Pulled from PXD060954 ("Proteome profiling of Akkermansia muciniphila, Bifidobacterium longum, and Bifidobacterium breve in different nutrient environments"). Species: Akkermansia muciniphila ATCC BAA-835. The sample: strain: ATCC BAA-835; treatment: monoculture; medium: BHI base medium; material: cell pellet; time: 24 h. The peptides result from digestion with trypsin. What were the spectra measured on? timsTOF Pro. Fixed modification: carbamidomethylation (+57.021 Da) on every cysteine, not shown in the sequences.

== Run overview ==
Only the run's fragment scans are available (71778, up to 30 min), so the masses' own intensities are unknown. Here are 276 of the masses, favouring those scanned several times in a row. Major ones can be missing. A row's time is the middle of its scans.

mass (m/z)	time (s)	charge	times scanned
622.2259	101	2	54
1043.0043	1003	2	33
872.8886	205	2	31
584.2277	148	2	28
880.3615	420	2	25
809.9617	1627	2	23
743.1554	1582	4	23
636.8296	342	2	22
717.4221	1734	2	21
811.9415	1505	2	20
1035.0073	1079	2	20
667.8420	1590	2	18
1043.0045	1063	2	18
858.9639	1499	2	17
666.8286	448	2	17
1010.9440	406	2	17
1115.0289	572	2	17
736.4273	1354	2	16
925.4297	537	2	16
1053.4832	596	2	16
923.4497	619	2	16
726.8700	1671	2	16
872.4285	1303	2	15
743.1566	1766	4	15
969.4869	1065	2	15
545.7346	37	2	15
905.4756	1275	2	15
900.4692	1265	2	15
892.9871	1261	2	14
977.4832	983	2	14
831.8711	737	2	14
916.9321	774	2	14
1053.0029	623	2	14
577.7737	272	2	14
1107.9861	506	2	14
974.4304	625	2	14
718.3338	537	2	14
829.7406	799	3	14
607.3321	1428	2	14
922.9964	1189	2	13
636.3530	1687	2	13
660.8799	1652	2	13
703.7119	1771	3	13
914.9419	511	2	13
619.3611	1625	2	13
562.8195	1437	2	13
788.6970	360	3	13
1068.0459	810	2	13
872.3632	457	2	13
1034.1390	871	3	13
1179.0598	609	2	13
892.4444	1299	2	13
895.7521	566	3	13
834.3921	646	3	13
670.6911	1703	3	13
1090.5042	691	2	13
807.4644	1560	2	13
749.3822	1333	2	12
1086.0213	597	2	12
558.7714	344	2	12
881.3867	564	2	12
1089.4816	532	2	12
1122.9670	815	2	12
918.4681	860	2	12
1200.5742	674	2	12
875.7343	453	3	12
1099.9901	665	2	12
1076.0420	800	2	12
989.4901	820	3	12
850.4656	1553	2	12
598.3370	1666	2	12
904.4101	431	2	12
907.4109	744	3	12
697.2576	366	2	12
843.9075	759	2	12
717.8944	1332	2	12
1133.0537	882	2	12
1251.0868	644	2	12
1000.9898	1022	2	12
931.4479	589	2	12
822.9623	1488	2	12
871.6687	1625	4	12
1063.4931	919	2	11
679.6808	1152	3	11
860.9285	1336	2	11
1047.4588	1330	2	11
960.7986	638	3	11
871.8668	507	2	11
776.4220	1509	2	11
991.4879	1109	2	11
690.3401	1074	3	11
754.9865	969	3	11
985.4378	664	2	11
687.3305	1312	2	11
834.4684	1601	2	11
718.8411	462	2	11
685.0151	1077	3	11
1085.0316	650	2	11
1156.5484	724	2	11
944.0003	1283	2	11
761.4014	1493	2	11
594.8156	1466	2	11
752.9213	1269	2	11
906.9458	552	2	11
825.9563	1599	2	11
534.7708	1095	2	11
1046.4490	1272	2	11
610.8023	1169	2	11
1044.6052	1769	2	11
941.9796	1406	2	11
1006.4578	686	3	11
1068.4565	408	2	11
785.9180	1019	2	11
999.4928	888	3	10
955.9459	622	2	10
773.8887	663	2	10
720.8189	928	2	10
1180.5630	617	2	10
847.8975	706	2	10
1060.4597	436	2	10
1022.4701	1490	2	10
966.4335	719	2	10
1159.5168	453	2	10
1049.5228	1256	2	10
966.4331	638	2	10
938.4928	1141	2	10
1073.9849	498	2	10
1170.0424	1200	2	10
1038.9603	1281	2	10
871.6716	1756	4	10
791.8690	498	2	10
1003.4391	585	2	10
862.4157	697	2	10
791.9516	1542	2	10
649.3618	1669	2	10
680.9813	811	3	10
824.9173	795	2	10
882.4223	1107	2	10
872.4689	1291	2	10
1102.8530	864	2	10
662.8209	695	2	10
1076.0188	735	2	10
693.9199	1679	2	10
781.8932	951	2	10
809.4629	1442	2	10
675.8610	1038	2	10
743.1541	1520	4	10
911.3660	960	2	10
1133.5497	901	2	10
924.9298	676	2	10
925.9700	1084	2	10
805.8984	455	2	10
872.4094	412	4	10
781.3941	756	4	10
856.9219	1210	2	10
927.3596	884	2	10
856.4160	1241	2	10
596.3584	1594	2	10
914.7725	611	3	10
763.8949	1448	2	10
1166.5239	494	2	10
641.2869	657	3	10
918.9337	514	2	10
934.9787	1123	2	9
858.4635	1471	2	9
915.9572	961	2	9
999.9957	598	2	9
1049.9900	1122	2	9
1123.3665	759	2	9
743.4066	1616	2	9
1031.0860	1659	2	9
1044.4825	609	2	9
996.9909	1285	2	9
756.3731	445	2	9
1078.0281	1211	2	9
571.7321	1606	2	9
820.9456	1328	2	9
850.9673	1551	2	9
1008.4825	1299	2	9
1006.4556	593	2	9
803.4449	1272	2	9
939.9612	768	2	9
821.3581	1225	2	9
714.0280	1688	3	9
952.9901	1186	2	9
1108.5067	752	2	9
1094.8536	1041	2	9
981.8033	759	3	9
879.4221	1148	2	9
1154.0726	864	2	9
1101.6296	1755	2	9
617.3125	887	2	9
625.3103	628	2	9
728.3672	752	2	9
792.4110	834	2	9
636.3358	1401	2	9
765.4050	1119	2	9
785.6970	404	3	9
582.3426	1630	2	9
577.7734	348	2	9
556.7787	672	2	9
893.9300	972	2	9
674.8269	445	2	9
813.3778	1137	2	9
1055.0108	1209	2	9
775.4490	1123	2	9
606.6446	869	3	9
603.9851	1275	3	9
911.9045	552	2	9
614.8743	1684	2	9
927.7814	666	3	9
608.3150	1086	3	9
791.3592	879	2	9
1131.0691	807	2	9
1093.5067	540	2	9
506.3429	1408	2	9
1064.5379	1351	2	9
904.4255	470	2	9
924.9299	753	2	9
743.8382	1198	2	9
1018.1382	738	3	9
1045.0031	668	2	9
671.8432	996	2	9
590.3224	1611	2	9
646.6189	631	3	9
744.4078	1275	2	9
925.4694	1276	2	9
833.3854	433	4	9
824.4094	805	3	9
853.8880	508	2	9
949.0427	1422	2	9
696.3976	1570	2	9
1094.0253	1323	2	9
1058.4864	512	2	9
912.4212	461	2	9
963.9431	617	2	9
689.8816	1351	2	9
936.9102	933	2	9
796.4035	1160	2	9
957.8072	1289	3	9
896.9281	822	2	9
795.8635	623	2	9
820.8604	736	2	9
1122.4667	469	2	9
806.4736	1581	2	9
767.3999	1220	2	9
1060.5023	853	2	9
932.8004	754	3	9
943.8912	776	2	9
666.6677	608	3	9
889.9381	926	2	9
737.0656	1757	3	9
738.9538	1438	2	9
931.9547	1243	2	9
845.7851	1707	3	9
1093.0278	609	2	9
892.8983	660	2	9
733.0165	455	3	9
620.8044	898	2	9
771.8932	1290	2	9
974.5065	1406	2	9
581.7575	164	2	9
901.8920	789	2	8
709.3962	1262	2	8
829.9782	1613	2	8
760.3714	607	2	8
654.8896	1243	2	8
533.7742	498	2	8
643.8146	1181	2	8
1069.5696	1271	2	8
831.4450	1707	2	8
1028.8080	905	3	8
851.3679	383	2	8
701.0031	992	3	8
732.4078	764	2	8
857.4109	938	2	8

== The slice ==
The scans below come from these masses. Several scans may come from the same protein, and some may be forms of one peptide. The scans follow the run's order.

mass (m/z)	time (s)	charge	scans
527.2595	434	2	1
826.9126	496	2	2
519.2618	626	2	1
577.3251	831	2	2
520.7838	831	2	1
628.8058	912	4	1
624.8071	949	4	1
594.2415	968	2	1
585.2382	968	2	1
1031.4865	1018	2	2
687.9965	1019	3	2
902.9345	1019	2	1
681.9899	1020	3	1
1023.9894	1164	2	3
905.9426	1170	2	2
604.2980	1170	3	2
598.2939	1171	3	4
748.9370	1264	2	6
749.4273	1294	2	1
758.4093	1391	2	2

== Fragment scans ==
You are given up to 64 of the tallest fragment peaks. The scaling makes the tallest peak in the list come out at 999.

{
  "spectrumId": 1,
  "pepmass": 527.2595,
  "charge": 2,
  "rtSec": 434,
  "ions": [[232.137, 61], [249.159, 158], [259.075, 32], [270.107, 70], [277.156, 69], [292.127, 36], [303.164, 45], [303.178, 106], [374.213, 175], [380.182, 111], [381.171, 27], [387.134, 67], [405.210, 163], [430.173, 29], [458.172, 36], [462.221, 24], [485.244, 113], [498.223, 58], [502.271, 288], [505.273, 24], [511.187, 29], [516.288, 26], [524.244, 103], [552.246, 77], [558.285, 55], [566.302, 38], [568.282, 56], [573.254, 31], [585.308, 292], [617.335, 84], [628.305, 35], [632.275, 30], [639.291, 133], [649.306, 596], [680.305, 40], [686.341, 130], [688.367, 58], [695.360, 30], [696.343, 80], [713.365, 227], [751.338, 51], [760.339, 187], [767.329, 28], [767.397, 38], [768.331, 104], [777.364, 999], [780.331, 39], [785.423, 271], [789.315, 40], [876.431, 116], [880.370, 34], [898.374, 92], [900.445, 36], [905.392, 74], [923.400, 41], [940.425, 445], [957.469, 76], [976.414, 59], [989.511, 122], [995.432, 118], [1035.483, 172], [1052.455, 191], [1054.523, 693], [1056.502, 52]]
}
Candidates:
  LYQM(ox)QAAGR	0.99
From: Adenosylhomocysteinase (ahcY, B2UR10)
Interpreted peaks:
232.14 y(2)
249.16 a(2)
277.16 b(2)
292.13 internal YQ
303.18 y(3)
374.21 y(4)
405.21 b(3)
485.24 y(5)-NH3
502.27 y(5)
552.25 b(4)
585.31 y(6)-CH4SO
632.28 y(6)-NH3
649.31 y(6)
680.31 b(5)
713.37 y(7)-CH4SO
751.34 b(6)
760.34 y(7)-NH3
777.36 y(7)
876.43 y(8)-CH4SO
923.40 y(8)-NH3
940.43 y(8)

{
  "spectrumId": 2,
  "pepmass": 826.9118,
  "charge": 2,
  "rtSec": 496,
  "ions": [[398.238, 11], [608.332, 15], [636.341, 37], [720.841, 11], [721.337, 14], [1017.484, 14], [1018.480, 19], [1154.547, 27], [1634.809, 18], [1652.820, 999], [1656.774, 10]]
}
Candidates:
  LVNATHPGESEASGGVK	0.90
From: ATPase associated with various cellular activities AAA_3 (Amuc_1170, B2URB0)
Interpreted peaks:
398.24 b(4)
636.34 b(6)
720.84 y(15)++
721.34 y(15)++ iso1
1017.48 y(11)
1154.55 y(12)
1652.82 prec

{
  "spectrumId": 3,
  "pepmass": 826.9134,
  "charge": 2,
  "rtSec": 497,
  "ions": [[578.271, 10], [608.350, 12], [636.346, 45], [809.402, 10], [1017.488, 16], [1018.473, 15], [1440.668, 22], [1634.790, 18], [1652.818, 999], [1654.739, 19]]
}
Candidates:
  LVNATHPGESEASGGVK	0.60
From: ATPase associated with various cellular activities AAA_3 (Amuc_1170, B2URB0), if the peptide is right
Interpreted peaks:
608.35 a(6)
636.35 b(6)
1017.49 y(11)
1440.67 y(15)
1652.82 prec

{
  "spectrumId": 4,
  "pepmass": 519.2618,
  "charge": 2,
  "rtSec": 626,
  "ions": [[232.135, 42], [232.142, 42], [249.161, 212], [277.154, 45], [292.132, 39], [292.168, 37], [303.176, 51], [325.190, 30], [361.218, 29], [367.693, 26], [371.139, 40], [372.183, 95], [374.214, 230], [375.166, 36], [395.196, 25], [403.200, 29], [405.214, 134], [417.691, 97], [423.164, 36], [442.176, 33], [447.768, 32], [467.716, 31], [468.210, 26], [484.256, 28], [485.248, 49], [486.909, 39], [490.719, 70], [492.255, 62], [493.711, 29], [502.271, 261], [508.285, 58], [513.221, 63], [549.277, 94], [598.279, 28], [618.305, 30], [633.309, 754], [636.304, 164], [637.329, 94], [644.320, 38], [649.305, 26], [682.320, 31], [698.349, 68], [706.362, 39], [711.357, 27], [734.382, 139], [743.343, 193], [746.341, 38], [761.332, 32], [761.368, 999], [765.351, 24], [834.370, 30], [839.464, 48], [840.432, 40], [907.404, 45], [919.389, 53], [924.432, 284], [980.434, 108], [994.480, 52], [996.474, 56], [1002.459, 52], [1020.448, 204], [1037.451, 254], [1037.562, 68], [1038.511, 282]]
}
Relative to scan 1, this peptide measures about 16.00 Da lighter. Recurring here: scan 1's b(2), b(3), y(2), y(3), y(4) and y(5). Shifted by that mass: that scan's y(6) to 633.31, y(7) to 761.37, y(8) to 924.43.
Candidates:
  LYQMQAAGR	0.99
From: Adenosylhomocysteinase (ahcY, B2UR10)
Interpreted peaks:
232.14 y(2)
249.16 a(2)
277.15 b(2)
303.18 y(3)
374.21 y(4)
405.21 b(3)
485.25 y(5)-NH3
502.27 y(5)
633.31 y(6)
761.37 y(7)
907.40 y(8)-NH3
924.43 y(8)

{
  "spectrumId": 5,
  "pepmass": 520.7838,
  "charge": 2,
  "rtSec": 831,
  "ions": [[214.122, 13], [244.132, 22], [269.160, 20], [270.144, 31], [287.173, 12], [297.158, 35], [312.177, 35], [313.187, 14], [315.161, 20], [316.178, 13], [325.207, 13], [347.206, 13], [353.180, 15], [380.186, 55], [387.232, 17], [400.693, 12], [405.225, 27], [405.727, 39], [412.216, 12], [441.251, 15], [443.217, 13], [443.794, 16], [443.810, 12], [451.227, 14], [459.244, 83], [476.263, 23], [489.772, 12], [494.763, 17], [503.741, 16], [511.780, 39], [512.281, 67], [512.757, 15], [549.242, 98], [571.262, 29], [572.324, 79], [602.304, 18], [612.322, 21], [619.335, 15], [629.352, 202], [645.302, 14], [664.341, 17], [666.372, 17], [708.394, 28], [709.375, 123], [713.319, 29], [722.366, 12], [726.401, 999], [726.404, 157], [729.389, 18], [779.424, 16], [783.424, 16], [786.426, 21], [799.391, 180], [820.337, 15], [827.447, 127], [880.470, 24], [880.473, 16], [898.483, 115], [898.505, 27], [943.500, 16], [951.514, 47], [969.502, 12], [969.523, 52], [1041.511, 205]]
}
Candidates:
  AAATPGIFHR	0.99
From: Adenosylhomocysteinase (ahcY, B2UR10)
Interpreted peaks:
214.12 b(3)
270.14 internal ATP
297.16 b(4)-H2O
312.18 y(2)
315.16 b(4)
405.23 y(7)-H2O++
412.22 b(5)
451.23 b(6)-H2O
459.24 y(3)
476.26 y(9)-H2O++
511.78 prec-H2O++
572.32 y(4)
612.32 y(5)-NH3
629.35 y(5)
709.38 y(6)-NH3
726.40 y(6)
729.39 b(8)
827.45 y(7)
880.47 y(8)-H2O
898.48 y(8)
951.51 y(9)-H2O
969.52 y(9)

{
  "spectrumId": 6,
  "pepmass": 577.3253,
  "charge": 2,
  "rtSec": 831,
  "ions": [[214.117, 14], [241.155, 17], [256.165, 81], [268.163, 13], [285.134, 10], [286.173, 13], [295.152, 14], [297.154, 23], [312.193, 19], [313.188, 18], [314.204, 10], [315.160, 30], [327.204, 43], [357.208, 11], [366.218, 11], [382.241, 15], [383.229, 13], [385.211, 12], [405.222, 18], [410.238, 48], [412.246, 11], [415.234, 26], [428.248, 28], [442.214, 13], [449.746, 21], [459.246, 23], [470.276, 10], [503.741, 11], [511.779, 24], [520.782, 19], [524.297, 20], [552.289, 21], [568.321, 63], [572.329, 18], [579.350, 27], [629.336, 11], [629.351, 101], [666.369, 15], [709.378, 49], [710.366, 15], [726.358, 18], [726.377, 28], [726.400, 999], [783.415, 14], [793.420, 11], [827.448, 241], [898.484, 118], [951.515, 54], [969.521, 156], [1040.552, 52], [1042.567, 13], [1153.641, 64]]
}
Compared with scan 5, this peptide measures about 113.08 Da heavier. Recurring here: that scan's y(3), y(4), y(5), y(6), y(7), y(8) and y(9). Shifted by that mass: that scan's b(3) to 327.20 (b(4) here), b(4) to 428.25 (b(5) here).
Candidates:
  IAAATPGIFHR	0.99
From: Adenosylhomocysteinase (ahcY, B2UR10)
Interpreted peaks:
214.12 internal AAA
256.17 b(3)
268.16 internal PGI
285.13 internal FH
295.15 y(2)-NH3
327.20 b(4)
405.22 y(7)-H2O++
410.24 b(5)-H2O
415.23 internal PGIF
428.25 b(5)
442.21 y(3)-NH3
449.75 y(8)++
459.25 y(3)
511.78 y(10)-H2O++
520.78 y(10)++
552.29 internal PGIFH
568.32 prec-H2O++
572.33 y(4)
629.35 y(5)
709.38 y(6)-NH3
726.40 y(6)
827.45 y(7)
898.48 y(8)
951.52 y(9)-H2O
969.52 y(9)
1040.55 y(10)
1153.64 prec

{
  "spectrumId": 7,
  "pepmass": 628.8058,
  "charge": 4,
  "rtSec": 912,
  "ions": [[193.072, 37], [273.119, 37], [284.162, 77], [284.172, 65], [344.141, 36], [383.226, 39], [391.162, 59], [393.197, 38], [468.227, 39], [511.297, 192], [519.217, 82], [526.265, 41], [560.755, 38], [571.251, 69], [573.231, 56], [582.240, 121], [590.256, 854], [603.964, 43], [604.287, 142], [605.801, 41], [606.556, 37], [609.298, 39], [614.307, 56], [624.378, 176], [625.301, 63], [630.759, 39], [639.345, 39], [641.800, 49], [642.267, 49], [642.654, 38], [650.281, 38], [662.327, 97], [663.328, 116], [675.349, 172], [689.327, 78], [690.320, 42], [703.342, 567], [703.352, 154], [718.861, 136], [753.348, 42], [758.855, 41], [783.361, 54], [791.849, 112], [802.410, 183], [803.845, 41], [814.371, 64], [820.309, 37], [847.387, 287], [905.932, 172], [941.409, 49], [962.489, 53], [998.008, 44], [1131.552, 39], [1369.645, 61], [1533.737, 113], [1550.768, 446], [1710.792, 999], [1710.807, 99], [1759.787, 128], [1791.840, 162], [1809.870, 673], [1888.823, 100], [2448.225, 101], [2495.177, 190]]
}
Candidates:
  M(ox)KDQAIVCNIGHFDNEIQVHK	0.99
From: Adenosylhomocysteinase (ahcY, B2UR10)
Interpreted peaks:
284.17 y(2)
391.16 b(3)
393.20 b(7)-NH3++
511.30 y(4)
519.22 b(4)
573.23 b(5)-NH3
590.26 b(5)
603.96 y(15)+++
624.38 y(5)
625.30 y(10)-NH3++
639.35 b(6)-CH4SO
662.33 y(11)++
675.35 a(6)
703.34 b(6)
718.86 y(12)++
802.41 b(7)
814.37 b(14)-H2O++
847.39 y(14)-NH3++
1533.74 y(13)-NH3
1550.77 y(13)
1710.81 y(14)
1759.79 b(15)
1791.84 y(15)-H2O
1809.87 y(15)
1888.82 b(16)

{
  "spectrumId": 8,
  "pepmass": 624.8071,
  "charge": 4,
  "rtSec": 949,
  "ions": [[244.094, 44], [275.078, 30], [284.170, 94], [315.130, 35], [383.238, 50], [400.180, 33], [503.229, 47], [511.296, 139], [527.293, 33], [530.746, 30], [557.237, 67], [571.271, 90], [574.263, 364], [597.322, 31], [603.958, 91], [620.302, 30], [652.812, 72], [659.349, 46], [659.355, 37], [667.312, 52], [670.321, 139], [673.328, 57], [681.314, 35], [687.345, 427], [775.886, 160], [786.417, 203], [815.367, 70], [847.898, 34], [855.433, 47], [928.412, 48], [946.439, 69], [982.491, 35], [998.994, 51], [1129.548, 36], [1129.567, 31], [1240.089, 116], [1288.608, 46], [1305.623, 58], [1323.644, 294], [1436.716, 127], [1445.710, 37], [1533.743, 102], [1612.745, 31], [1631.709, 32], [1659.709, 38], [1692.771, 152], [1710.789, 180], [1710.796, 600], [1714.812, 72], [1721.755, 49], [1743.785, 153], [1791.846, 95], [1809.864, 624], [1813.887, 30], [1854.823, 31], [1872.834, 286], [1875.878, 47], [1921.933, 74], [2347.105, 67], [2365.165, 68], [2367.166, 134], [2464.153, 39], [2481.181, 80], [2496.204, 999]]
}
Against scan 7, the neutral mass is about 15.99 Da lighter. Shared peaks include scan 7's y(2), y(4), y(14), y(15) and y(15)+++. Shifted by that mass: that scan's b(4) to 503.23, b(5) to 574.26, b(6) to 687.35, b(7) to 786.42, b(15) to 1743.79.
Candidates:
  MKDQAIVCNIGHFDNEIQVHK	0.99
From: Adenosylhomocysteinase (ahcY, B2UR10)
Interpreted peaks:
244.09 internal DQ
275.08 internal CN
284.17 y(2)
315.13 internal DQA
383.24 y(3)
503.23 b(4)
511.30 y(4)
530.75 b(9)++
557.24 b(5)-NH3
574.26 b(5)
603.96 y(15)+++
620.30 prec-H2O++++
659.35 a(6)
670.32 b(6)-NH3
687.35 b(6)
775.89 y(13)++
786.42 b(7)
815.37 b(14)++
928.41 b(16)-NH3++
946.44 b(8)
982.49 y(8)
1129.57 y(9)
1305.62 y(11)-H2O
1323.64 y(11)
1436.72 y(12)
1533.74 y(13)-NH3
1692.77 y(14)-H2O
1710.80 y(14)
1743.79 b(15)
1791.85 y(15)-H2O
1809.86 y(15)
1854.82 b(16)-H2O
1872.83 b(16)
2365.17 y(20)
2496.20 prec

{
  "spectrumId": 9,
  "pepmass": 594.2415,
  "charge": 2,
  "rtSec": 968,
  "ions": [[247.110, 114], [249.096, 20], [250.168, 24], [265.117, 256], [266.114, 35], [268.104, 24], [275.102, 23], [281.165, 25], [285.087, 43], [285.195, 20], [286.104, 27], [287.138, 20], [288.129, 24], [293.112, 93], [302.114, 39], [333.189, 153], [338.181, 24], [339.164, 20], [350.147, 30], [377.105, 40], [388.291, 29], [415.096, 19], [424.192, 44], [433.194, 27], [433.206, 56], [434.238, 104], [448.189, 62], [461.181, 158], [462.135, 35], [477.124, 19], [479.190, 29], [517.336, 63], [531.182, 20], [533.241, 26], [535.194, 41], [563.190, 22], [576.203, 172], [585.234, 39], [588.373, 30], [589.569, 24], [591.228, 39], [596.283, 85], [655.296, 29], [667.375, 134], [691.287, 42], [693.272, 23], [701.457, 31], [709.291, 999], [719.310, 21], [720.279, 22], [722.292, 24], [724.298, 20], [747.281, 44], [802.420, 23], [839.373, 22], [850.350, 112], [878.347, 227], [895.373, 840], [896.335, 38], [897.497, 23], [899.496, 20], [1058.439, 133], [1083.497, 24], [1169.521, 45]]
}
Candidates:
  EYWDCTWK	0.99
From: Adenosylhomocysteinase (ahcY, B2UR10)
Interpreted peaks:
265.12 a(2)
275.10 b(2)-H2O
293.11 b(2)
302.11 internal WD
333.19 y(2)
350.15 internal YW
434.24 y(3)
448.19 y(6)++
461.18 b(3)-H2O
479.19 b(3)
563.19 internal WDCT
576.20 b(4)-H2O
585.23 prec-H2O++
691.29 y(5)-H2O
709.29 y(5)
878.35 y(6)-NH3
895.37 y(6)
1058.44 y(7)

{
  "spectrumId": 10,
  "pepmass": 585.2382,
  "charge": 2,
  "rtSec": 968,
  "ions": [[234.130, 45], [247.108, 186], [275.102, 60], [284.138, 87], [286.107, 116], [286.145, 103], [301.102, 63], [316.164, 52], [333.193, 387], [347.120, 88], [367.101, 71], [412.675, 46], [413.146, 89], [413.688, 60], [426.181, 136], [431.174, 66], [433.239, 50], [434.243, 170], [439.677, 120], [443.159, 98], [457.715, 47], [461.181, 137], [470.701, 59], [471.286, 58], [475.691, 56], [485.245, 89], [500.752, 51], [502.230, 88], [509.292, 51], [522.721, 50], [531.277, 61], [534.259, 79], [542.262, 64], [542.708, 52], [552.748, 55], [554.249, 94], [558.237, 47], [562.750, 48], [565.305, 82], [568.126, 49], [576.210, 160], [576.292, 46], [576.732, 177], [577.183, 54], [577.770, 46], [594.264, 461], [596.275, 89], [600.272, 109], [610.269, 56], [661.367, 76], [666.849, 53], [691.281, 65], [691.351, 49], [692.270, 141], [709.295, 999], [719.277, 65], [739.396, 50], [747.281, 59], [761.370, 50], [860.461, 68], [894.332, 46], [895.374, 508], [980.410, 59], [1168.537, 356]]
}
Against scan 9, the neutral mass is about 18.01 Da lighter. Shared peaks include scan 9's y(2), y(3), y(5) and y(6). Shifted by that mass: scan 9's b(2) to 275.10, b(3) to 461.18.
Candidates:
  (pyro)-EYWDCTWK	0.75
From: Adenosylhomocysteinase (ahcY, B2UR10), if the peptide is right
Interpreted peaks:
247.11 a(2)
275.10 b(2)
316.16 y(2)-NH3
333.19 y(2)
434.24 y(3)
439.68 y(6)-NH3++
461.18 b(3)
576.21 b(4)
576.73 prec-NH3++
594.26 y(4)
691.28 y(5)-H2O
692.27 y(5)-NH3
709.30 y(5)
895.37 y(6)

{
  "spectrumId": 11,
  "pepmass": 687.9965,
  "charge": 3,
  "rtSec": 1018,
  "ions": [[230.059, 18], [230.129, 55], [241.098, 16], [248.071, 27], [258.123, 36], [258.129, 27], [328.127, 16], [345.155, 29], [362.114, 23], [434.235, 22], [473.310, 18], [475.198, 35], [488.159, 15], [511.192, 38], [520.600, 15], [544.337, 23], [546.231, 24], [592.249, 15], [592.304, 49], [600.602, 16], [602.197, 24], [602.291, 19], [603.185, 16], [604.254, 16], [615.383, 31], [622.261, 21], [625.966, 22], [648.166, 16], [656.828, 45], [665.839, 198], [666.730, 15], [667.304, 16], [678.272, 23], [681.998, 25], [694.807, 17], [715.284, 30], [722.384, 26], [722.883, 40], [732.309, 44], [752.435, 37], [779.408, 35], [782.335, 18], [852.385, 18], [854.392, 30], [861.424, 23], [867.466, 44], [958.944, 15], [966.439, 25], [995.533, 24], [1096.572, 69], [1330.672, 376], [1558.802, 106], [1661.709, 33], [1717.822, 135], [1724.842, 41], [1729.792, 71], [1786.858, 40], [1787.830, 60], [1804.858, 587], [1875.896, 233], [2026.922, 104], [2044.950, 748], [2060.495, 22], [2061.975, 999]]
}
Candidates:
  WASCNIFSTQDHAAAAIAK	0.99
From: Adenosylhomocysteinase (ahcY, B2UR10)
Interpreted peaks:
230.06 internal SC-H2O
230.13 a(2)
248.07 internal SC
258.12 b(2)
345.16 b(3)
362.11 internal SCN
434.24 y(9)++
473.31 y(5)
475.20 internal SCNI
544.34 y(6)
592.30 y(12)++
602.20 b(5)-NH3
602.29 y(17)+++
615.38 y(7)
625.97 y(18)+++
656.83 y(13)-H2O++
665.84 y(13)++
682.00 prec-H2O+++
715.28 b(6)-NH3
722.38 y(14)++
722.88 y(14)++ iso1
732.31 b(6)
752.44 y(8)
779.41 y(15)++
867.47 y(9)
995.53 y(10)
1096.57 y(11)
1330.67 y(13)
1717.82 y(16)
1786.86 y(17)-H2O
1787.83 y(17)-NH3
1804.86 y(17)
1875.90 y(18)
2061.98 prec

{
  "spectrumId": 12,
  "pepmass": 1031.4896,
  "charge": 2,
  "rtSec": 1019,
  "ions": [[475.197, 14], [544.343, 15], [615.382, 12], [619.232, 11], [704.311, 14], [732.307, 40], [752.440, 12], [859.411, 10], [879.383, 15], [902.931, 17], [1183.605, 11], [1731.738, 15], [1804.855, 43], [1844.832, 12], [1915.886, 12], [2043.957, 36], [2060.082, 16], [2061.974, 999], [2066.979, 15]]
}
Same neutral mass as scan 11, at another charge and at about the same time. The peaks in common include that scan's b(6), y(6), y(7), y(8) and y(17).
Candidates:
  WASCNIFSTQDHAAAAIAK	0.99
From: Adenosylhomocysteinase (ahcY, B2UR10)
Interpreted peaks:
544.34 y(6)
615.38 y(7)
619.23 b(5)
704.31 a(6)
732.31 b(6)
752.44 y(8)
859.41 y(16)++
879.38 b(7)
902.93 y(17)++
1183.61 y(12)
1731.74 b(16)
1804.86 y(17)
1844.83 b(17)
1915.89 b(18)
2061.97 prec

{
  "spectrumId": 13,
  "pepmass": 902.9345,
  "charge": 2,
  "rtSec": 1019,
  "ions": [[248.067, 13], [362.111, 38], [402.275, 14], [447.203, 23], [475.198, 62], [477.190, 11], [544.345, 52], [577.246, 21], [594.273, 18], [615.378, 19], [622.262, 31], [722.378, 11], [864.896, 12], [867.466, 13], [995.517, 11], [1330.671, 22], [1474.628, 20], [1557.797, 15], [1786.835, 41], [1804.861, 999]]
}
Relative to scan 12, this peptide measures about 257.11 Da lighter. The peaks in common include that scan's y(6) and y(7). Moved by the same mass: scan 12's b(6) to 475.20 (b(4) here), b(7) to 622.26 (b(5) here), b(16) to 1474.63 (b(14) here).
Candidates:
  SCNIFSTQDHAAAAIAK	0.99
From: Adenosylhomocysteinase (ahcY, B2UR10)
Interpreted peaks:
248.07 b(2)
362.11 b(3)
402.28 y(4)
447.20 a(4)
475.20 b(4)
544.35 y(6)
615.38 y(7)
622.26 b(5)
722.38 y(14)++
867.47 y(9)
995.52 y(10)
1330.67 y(13)
1474.63 b(14)
1557.80 y(15)
1804.86 prec

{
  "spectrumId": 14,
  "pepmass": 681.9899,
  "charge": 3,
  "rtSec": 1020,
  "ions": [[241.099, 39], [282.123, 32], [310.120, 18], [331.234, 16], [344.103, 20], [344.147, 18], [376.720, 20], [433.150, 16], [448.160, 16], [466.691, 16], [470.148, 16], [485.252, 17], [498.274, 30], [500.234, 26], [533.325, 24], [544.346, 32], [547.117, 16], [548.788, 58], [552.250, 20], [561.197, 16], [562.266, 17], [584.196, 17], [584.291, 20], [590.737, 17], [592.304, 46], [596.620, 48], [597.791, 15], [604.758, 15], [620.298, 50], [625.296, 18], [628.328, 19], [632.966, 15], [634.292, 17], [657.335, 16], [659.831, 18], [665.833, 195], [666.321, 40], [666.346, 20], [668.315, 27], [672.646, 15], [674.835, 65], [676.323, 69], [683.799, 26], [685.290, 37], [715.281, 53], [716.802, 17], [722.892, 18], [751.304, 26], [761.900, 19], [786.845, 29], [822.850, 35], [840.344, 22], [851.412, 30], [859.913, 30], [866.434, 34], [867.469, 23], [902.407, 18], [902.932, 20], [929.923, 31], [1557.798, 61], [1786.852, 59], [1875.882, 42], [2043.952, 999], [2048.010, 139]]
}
Candidates: unidentified

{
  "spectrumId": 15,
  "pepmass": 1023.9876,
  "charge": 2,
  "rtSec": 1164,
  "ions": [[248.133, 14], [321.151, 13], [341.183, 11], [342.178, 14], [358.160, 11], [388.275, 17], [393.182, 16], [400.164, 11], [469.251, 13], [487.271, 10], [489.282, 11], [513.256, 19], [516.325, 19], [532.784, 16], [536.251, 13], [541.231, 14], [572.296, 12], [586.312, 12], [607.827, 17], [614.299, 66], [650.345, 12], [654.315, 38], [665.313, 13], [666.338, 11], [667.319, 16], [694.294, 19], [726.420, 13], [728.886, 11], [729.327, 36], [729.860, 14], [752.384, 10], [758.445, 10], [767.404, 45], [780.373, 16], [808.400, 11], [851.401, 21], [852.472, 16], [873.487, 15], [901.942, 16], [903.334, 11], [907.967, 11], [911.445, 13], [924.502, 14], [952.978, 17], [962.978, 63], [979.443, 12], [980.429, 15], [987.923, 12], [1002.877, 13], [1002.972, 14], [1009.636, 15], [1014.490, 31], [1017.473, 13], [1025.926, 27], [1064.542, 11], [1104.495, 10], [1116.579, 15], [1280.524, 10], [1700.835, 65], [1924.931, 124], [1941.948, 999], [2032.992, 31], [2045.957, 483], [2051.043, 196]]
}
Candidates:
  MNTPPILSQEELGCAMQK	0.50
From: ATPase associated with various cellular activities AAA_3 (Amuc_1170, B2URB0), if the peptide is right
Interpreted peaks:
654.32 b(6)
694.29 y(6)
767.40 b(7)
1700.84 y(15)

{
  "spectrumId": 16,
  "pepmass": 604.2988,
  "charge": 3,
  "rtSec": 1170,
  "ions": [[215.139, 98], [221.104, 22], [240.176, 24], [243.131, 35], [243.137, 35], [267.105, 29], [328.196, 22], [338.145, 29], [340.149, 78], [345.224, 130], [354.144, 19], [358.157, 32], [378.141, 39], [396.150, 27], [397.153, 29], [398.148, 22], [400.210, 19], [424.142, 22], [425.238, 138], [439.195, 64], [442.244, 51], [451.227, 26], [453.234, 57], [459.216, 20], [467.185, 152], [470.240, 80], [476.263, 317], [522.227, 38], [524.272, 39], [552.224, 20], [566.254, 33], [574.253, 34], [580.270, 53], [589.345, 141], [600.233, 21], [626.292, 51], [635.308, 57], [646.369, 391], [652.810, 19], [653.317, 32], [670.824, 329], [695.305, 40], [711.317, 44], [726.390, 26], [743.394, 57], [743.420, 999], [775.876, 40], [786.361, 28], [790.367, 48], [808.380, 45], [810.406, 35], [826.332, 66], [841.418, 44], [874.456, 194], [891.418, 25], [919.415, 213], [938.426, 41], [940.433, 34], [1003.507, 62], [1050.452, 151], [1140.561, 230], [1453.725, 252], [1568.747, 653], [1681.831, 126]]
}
Candidates:
  ELDIAEHEMPGLMAVR	0.99
From: Adenosylhomocysteinase (ahcY, B2UR10)
Interpreted peaks:
215.14 a(2)
243.14 b(2)
267.11 internal EH
328.20 y(3)-NH3
338.15 internal AEH
340.15 b(3)-H2O
345.22 y(3)
358.16 b(3)
378.14 internal EHE-H2O
396.15 internal EHE
398.15 internal HEM
451.23 internal IAEH
453.23 b(4)-H2O
467.19 internal AEHE
470.24 internal PGLMA
476.26 y(4)
524.27 b(5)-H2O
574.25 b(10)-H2O++
589.35 y(5)
626.29 y(11)-H2O++
635.31 y(11)++
646.37 y(6)
653.32 b(6)-H2O
670.82 y(12)++
726.39 y(7)-NH3
743.42 y(7)
775.88 y(14)-H2O++
790.37 b(7)-H2O
808.38 b(7)
841.42 y(15)++
874.46 y(8)
919.42 b(8)-H2O
1003.51 y(9)
1050.45 b(9)-H2O
1140.56 y(10)
1453.73 y(13)
1568.75 y(14)
1681.83 y(15)

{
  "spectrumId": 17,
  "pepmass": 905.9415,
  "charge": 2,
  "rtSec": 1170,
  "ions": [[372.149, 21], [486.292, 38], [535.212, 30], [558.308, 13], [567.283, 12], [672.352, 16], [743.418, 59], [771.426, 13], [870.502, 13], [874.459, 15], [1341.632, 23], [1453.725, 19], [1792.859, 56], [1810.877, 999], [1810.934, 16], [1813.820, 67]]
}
Same neutral mass as scan 16, in a different charge state and at about the same time. Shared peaks include scan 16's y(7), y(8) and y(13).
Candidates:
  ELDIAEHEMPGLMAVR	0.60
From: Adenosylhomocysteinase (ahcY, B2UR10), if the peptide is right
Interpreted peaks:
743.42 y(7)
874.46 y(8)
1453.73 y(13)
1810.88 prec

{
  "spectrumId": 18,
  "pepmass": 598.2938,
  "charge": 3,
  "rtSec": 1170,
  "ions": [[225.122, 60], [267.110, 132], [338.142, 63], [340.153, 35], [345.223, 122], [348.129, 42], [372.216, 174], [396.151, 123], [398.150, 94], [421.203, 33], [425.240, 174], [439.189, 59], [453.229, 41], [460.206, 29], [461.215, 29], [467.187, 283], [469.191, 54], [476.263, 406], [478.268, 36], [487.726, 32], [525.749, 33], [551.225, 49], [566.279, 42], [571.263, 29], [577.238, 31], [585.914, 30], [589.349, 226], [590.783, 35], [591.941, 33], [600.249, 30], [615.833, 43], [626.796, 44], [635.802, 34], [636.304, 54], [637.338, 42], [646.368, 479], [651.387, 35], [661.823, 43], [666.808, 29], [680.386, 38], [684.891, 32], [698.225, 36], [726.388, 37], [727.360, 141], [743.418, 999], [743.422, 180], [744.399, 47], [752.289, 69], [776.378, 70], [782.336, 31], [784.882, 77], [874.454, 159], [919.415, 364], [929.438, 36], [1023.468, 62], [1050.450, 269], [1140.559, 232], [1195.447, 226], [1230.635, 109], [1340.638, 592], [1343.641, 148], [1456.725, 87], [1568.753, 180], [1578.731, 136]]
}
Compared with scan 16, the neutral mass is about 18.01 Da lighter. The peaks in common include that scan's y(3), y(4), y(5), y(6), y(7), y(8), y(10) and y(14). Moved by the same mass: scan 16's b(2) to 225.12.
Candidates:
  (pyro)-ELDIAEHEMPGLMAVR	0.75
From: Adenosylhomocysteinase (ahcY, B2UR10), if the peptide is right
Interpreted peaks:
225.12 b(2)
338.14 internal AEH
340.15 b(3)
345.22 y(3)
372.22 y(7)++
396.15 internal EHE
398.15 internal HEM
425.24 a(4)
453.23 b(4)
460.21 b(8)++
467.19 internal AEHE
476.26 y(4)
589.35 y(5)
626.80 y(11)-NH3++
646.37 y(6)
661.82 y(12)-H2O++
726.39 y(7)-NH3
727.36 y(13)++
743.42 y(7)
776.38 y(14)-NH3++
784.88 y(14)++
874.45 y(8)
919.42 b(8)
1050.45 b(9)
1140.56 y(10)
1340.64 y(12)
1568.75 y(14)

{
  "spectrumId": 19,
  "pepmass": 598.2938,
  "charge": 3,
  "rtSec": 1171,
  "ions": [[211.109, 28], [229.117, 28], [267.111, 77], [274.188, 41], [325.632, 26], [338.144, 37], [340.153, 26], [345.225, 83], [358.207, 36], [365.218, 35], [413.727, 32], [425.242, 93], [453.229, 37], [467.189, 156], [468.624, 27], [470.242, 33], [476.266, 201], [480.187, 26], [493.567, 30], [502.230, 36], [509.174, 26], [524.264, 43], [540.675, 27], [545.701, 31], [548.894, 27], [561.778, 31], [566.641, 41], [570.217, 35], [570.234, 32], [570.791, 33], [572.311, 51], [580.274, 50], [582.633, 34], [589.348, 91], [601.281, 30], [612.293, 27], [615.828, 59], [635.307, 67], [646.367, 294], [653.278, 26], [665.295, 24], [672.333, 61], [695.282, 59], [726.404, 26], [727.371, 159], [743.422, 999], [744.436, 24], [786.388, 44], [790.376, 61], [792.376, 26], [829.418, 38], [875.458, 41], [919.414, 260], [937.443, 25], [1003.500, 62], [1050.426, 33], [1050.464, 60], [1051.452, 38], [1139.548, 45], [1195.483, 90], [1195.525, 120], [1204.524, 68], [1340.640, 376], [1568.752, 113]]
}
Compared with scan 16, this peptide measures about 18.01 Da lighter. Recurring here: scan 16's y(3), y(4), y(5), y(6), y(7), y(9), y(11)++ and y(14). Moved by the same mass: that scan's b(7) to 790.38.
Candidates:
  E(-h2o)LDIAEHEMPGLMAVR	0.55
  ELD(-h2o)IAEHEMPGLMAVR	0.35
These differ only in where the modification sits.
From: Adenosylhomocysteinase (ahcY, B2UR10)
Interpreted peaks (best match):
229.12 internal LD
267.11 internal EH
274.19 y(2)
338.14 internal AEH
340.15 b(3)
345.23 y(3)
425.24 a(4)
453.23 b(4)
467.19 internal AEHE
470.24 internal PGLMA
476.27 y(4)
524.26 b(5)
561.78 y(10)-H2O++
570.79 y(10)++
572.31 y(5)-NH3
589.35 y(5)
635.31 y(11)++
646.37 y(6)
726.40 y(7)-NH3
727.37 y(13)++
743.42 y(7)
790.38 b(7)
919.41 b(8)
1003.50 y(9)
1050.46 b(9)
1204.52 b(11)
1340.64 y(12)
1568.75 y(14)

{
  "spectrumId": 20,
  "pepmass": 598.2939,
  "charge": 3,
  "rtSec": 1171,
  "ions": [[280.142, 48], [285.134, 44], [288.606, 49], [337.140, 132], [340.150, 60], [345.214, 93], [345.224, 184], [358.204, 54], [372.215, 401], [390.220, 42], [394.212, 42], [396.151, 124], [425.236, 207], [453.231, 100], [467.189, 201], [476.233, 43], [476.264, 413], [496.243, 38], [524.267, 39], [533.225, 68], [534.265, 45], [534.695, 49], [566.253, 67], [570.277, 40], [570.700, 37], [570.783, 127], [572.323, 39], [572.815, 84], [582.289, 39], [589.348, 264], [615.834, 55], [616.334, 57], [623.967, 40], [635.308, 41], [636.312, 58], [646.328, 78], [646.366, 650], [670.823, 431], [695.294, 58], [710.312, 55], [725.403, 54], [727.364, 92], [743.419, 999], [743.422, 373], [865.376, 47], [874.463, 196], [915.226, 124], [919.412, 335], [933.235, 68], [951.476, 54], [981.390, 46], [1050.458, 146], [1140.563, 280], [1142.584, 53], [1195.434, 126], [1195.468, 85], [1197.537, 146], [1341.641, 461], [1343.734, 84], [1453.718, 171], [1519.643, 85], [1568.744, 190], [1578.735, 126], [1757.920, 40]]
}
Compared with scan 16, this peptide measures about 18.01 Da lighter. Recurring here: that scan's y(6), y(7), y(8), y(10), y(11)++, y(12)++, y(13) and y(14). Shifted by that mass: that scan's b(3) to 340.15.
Candidates:
  (pyro)-ELDIAEHEMPGLMAVR	0.70
From: Adenosylhomocysteinase (ahcY, B2UR10), if the peptide is right
Interpreted peaks:
340.15 b(3)
345.22 y(3)
372.22 y(7)++
396.15 internal EHE
425.24 a(4)
453.23 b(4)
467.19 internal AEHE
476.26 y(4)
524.27 b(5)
570.78 y(10)++
572.32 y(5)-NH3
589.35 y(5)
635.31 y(11)++
646.37 y(6)
670.82 y(12)++
727.36 y(13)++
743.42 y(7)
874.46 y(8)
919.41 b(8)
1050.46 b(9)
1140.56 y(10)
1453.72 y(13)
1568.74 y(14)

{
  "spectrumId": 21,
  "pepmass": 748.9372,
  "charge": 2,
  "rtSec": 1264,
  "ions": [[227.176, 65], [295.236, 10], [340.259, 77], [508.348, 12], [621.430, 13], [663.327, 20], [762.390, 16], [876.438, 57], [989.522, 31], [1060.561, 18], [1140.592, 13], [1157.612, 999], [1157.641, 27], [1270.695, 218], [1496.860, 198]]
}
Candidates:
  LLIPAINVNDSVTK	0.99
From: Adenosylhomocysteinase (ahcY, B2UR10)
Interpreted peaks:
227.18 b(2)
340.26 b(3)
508.35 b(5)
621.43 b(6)
663.33 y(6)
762.39 y(7)
876.44 y(8)
989.52 y(9)
1060.56 y(10)
1140.59 y(11)-NH3
1157.61 y(11)
1270.70 y(12)
1496.86 prec

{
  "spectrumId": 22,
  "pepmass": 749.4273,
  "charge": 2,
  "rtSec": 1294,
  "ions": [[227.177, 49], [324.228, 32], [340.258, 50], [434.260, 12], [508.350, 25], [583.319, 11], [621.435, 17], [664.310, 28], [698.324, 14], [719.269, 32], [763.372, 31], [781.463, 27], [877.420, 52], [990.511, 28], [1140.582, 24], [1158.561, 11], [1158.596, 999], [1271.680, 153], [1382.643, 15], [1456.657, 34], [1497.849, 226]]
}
Against scan 21, this peptide measures about 0.98 Da heavier. The peaks in common include scan 21's b(2), b(3), b(5) and b(6). Shifted by that mass: that scan's y(6) to 664.31, y(7) to 763.37, y(8) to 877.42, y(9) to 990.51, y(11) to 1158.60.
Candidates:
  LLIPAINVN(deam)DSVTK	0.95
From: Adenosylhomocysteinase (ahcY, B2UR10)
Interpreted peaks:
227.18 b(2)
324.23 internal LIP
340.26 b(3)
434.26 y(4)
508.35 b(5)
621.44 b(6)
664.31 y(6)
763.37 y(7)
877.42 y(8)
990.51 y(9)
1140.58 y(11)-H2O
1158.60 y(11)
1271.68 y(12)
1497.85 prec

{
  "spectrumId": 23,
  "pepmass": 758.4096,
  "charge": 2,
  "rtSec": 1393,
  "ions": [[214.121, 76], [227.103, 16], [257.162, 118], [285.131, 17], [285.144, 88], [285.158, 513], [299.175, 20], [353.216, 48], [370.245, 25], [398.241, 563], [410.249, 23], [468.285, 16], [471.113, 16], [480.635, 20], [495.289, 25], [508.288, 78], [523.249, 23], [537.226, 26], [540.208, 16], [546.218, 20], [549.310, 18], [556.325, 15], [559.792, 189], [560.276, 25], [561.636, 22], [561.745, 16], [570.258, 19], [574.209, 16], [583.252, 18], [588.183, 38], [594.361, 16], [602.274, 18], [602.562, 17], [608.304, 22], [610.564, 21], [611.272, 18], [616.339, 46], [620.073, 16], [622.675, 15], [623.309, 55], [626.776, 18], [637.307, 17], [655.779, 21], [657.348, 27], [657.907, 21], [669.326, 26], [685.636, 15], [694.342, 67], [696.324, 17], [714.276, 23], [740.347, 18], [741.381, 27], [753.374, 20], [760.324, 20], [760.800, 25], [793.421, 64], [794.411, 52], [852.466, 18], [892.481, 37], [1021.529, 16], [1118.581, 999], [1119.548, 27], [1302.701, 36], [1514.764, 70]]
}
Candidates:
  NVAIPEVVADYIGR	0.99
From: ATPase associated with various cellular activities AAA_3 (Amuc_1170, B2URB0)
Interpreted peaks:
214.12 b(2)
227.10 internal PE
257.16 a(3)
285.16 b(3)
370.25 a(4)
398.24 b(4)
495.29 b(5)
508.29 y(4)
559.79 y(10)++
616.34 y(11)++
623.31 y(5)
694.34 y(6)
793.42 y(7)
892.48 y(8)
1021.53 y(9)
1118.58 y(10)
1302.70 y(12)

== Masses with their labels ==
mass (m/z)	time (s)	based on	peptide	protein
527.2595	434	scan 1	LYQM(ox)QAAGR	ahcY
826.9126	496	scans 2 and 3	LVNATHPGESEASGGVK	ATPase associated with various cellular activities AAA_3 (B2URB0)
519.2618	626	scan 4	LYQMQAAGR	ahcY
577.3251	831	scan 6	IAAATPGIFHR	ahcY
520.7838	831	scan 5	AAATPGIFHR	ahcY
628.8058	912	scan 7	M(ox)KDQAIVCNIGHFDNEIQVHK	ahcY
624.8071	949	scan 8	MKDQAIVCNIGHFDNEIQVHK	ahcY
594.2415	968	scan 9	EYWDCTWK	ahcY
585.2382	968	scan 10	(pyro)-EYWDCTWK (uncertain)	ahcY, if the peptide is right
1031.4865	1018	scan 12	WASCNIFSTQDHAAAAIAK	ahcY
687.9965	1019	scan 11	WASCNIFSTQDHAAAAIAK	ahcY
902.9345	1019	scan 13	SCNIFSTQDHAAAAIAK	ahcY
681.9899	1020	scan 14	no label	-
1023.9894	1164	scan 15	MNTPPILSQEELGCAMQK (uncertain)	ATPase associated with various cellular activities AAA_3 (B2URB0), if the peptide is right
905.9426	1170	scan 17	ELDIAEHEMPGLMAVR (uncertain)	ahcY, if the peptide is right
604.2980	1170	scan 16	ELDIAEHEMPGLMAVR	ahcY
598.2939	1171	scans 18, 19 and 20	(pyro)-ELDIAEHEMPGLMAVR (uncertain)	ahcY, if the peptide is right
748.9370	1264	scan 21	LLIPAINVNDSVTK	ahcY
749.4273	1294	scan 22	LLIPAINVN(deam)DSVTK	ahcY
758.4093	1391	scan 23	NVAIPEVVADYIGR	ATPase associated with various cellular activities AAA_3 (B2URB0)

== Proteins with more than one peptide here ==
- Scans 1, 4, 5, 6, 7, 8, 9, 11, 12, 13, 16, 19, 21 and 22: 9 peptides of Adenosylhomocysteinase (ahcY, B2UR10). These scans cover residues 22-37, 77-95, 110-117, 173-183, 202-224 and 328-348 of its 471 residues. Scans 10, 17, 18 and 20 may belong here too.
- Scans 2 and 23: 2 peptides of ATPase associated with various cellular activities AAA_3 (Amuc_1170, B2URB0). These scans cover residues 226-256 of its 341 residues. Scans 3 and 15 may belong here too.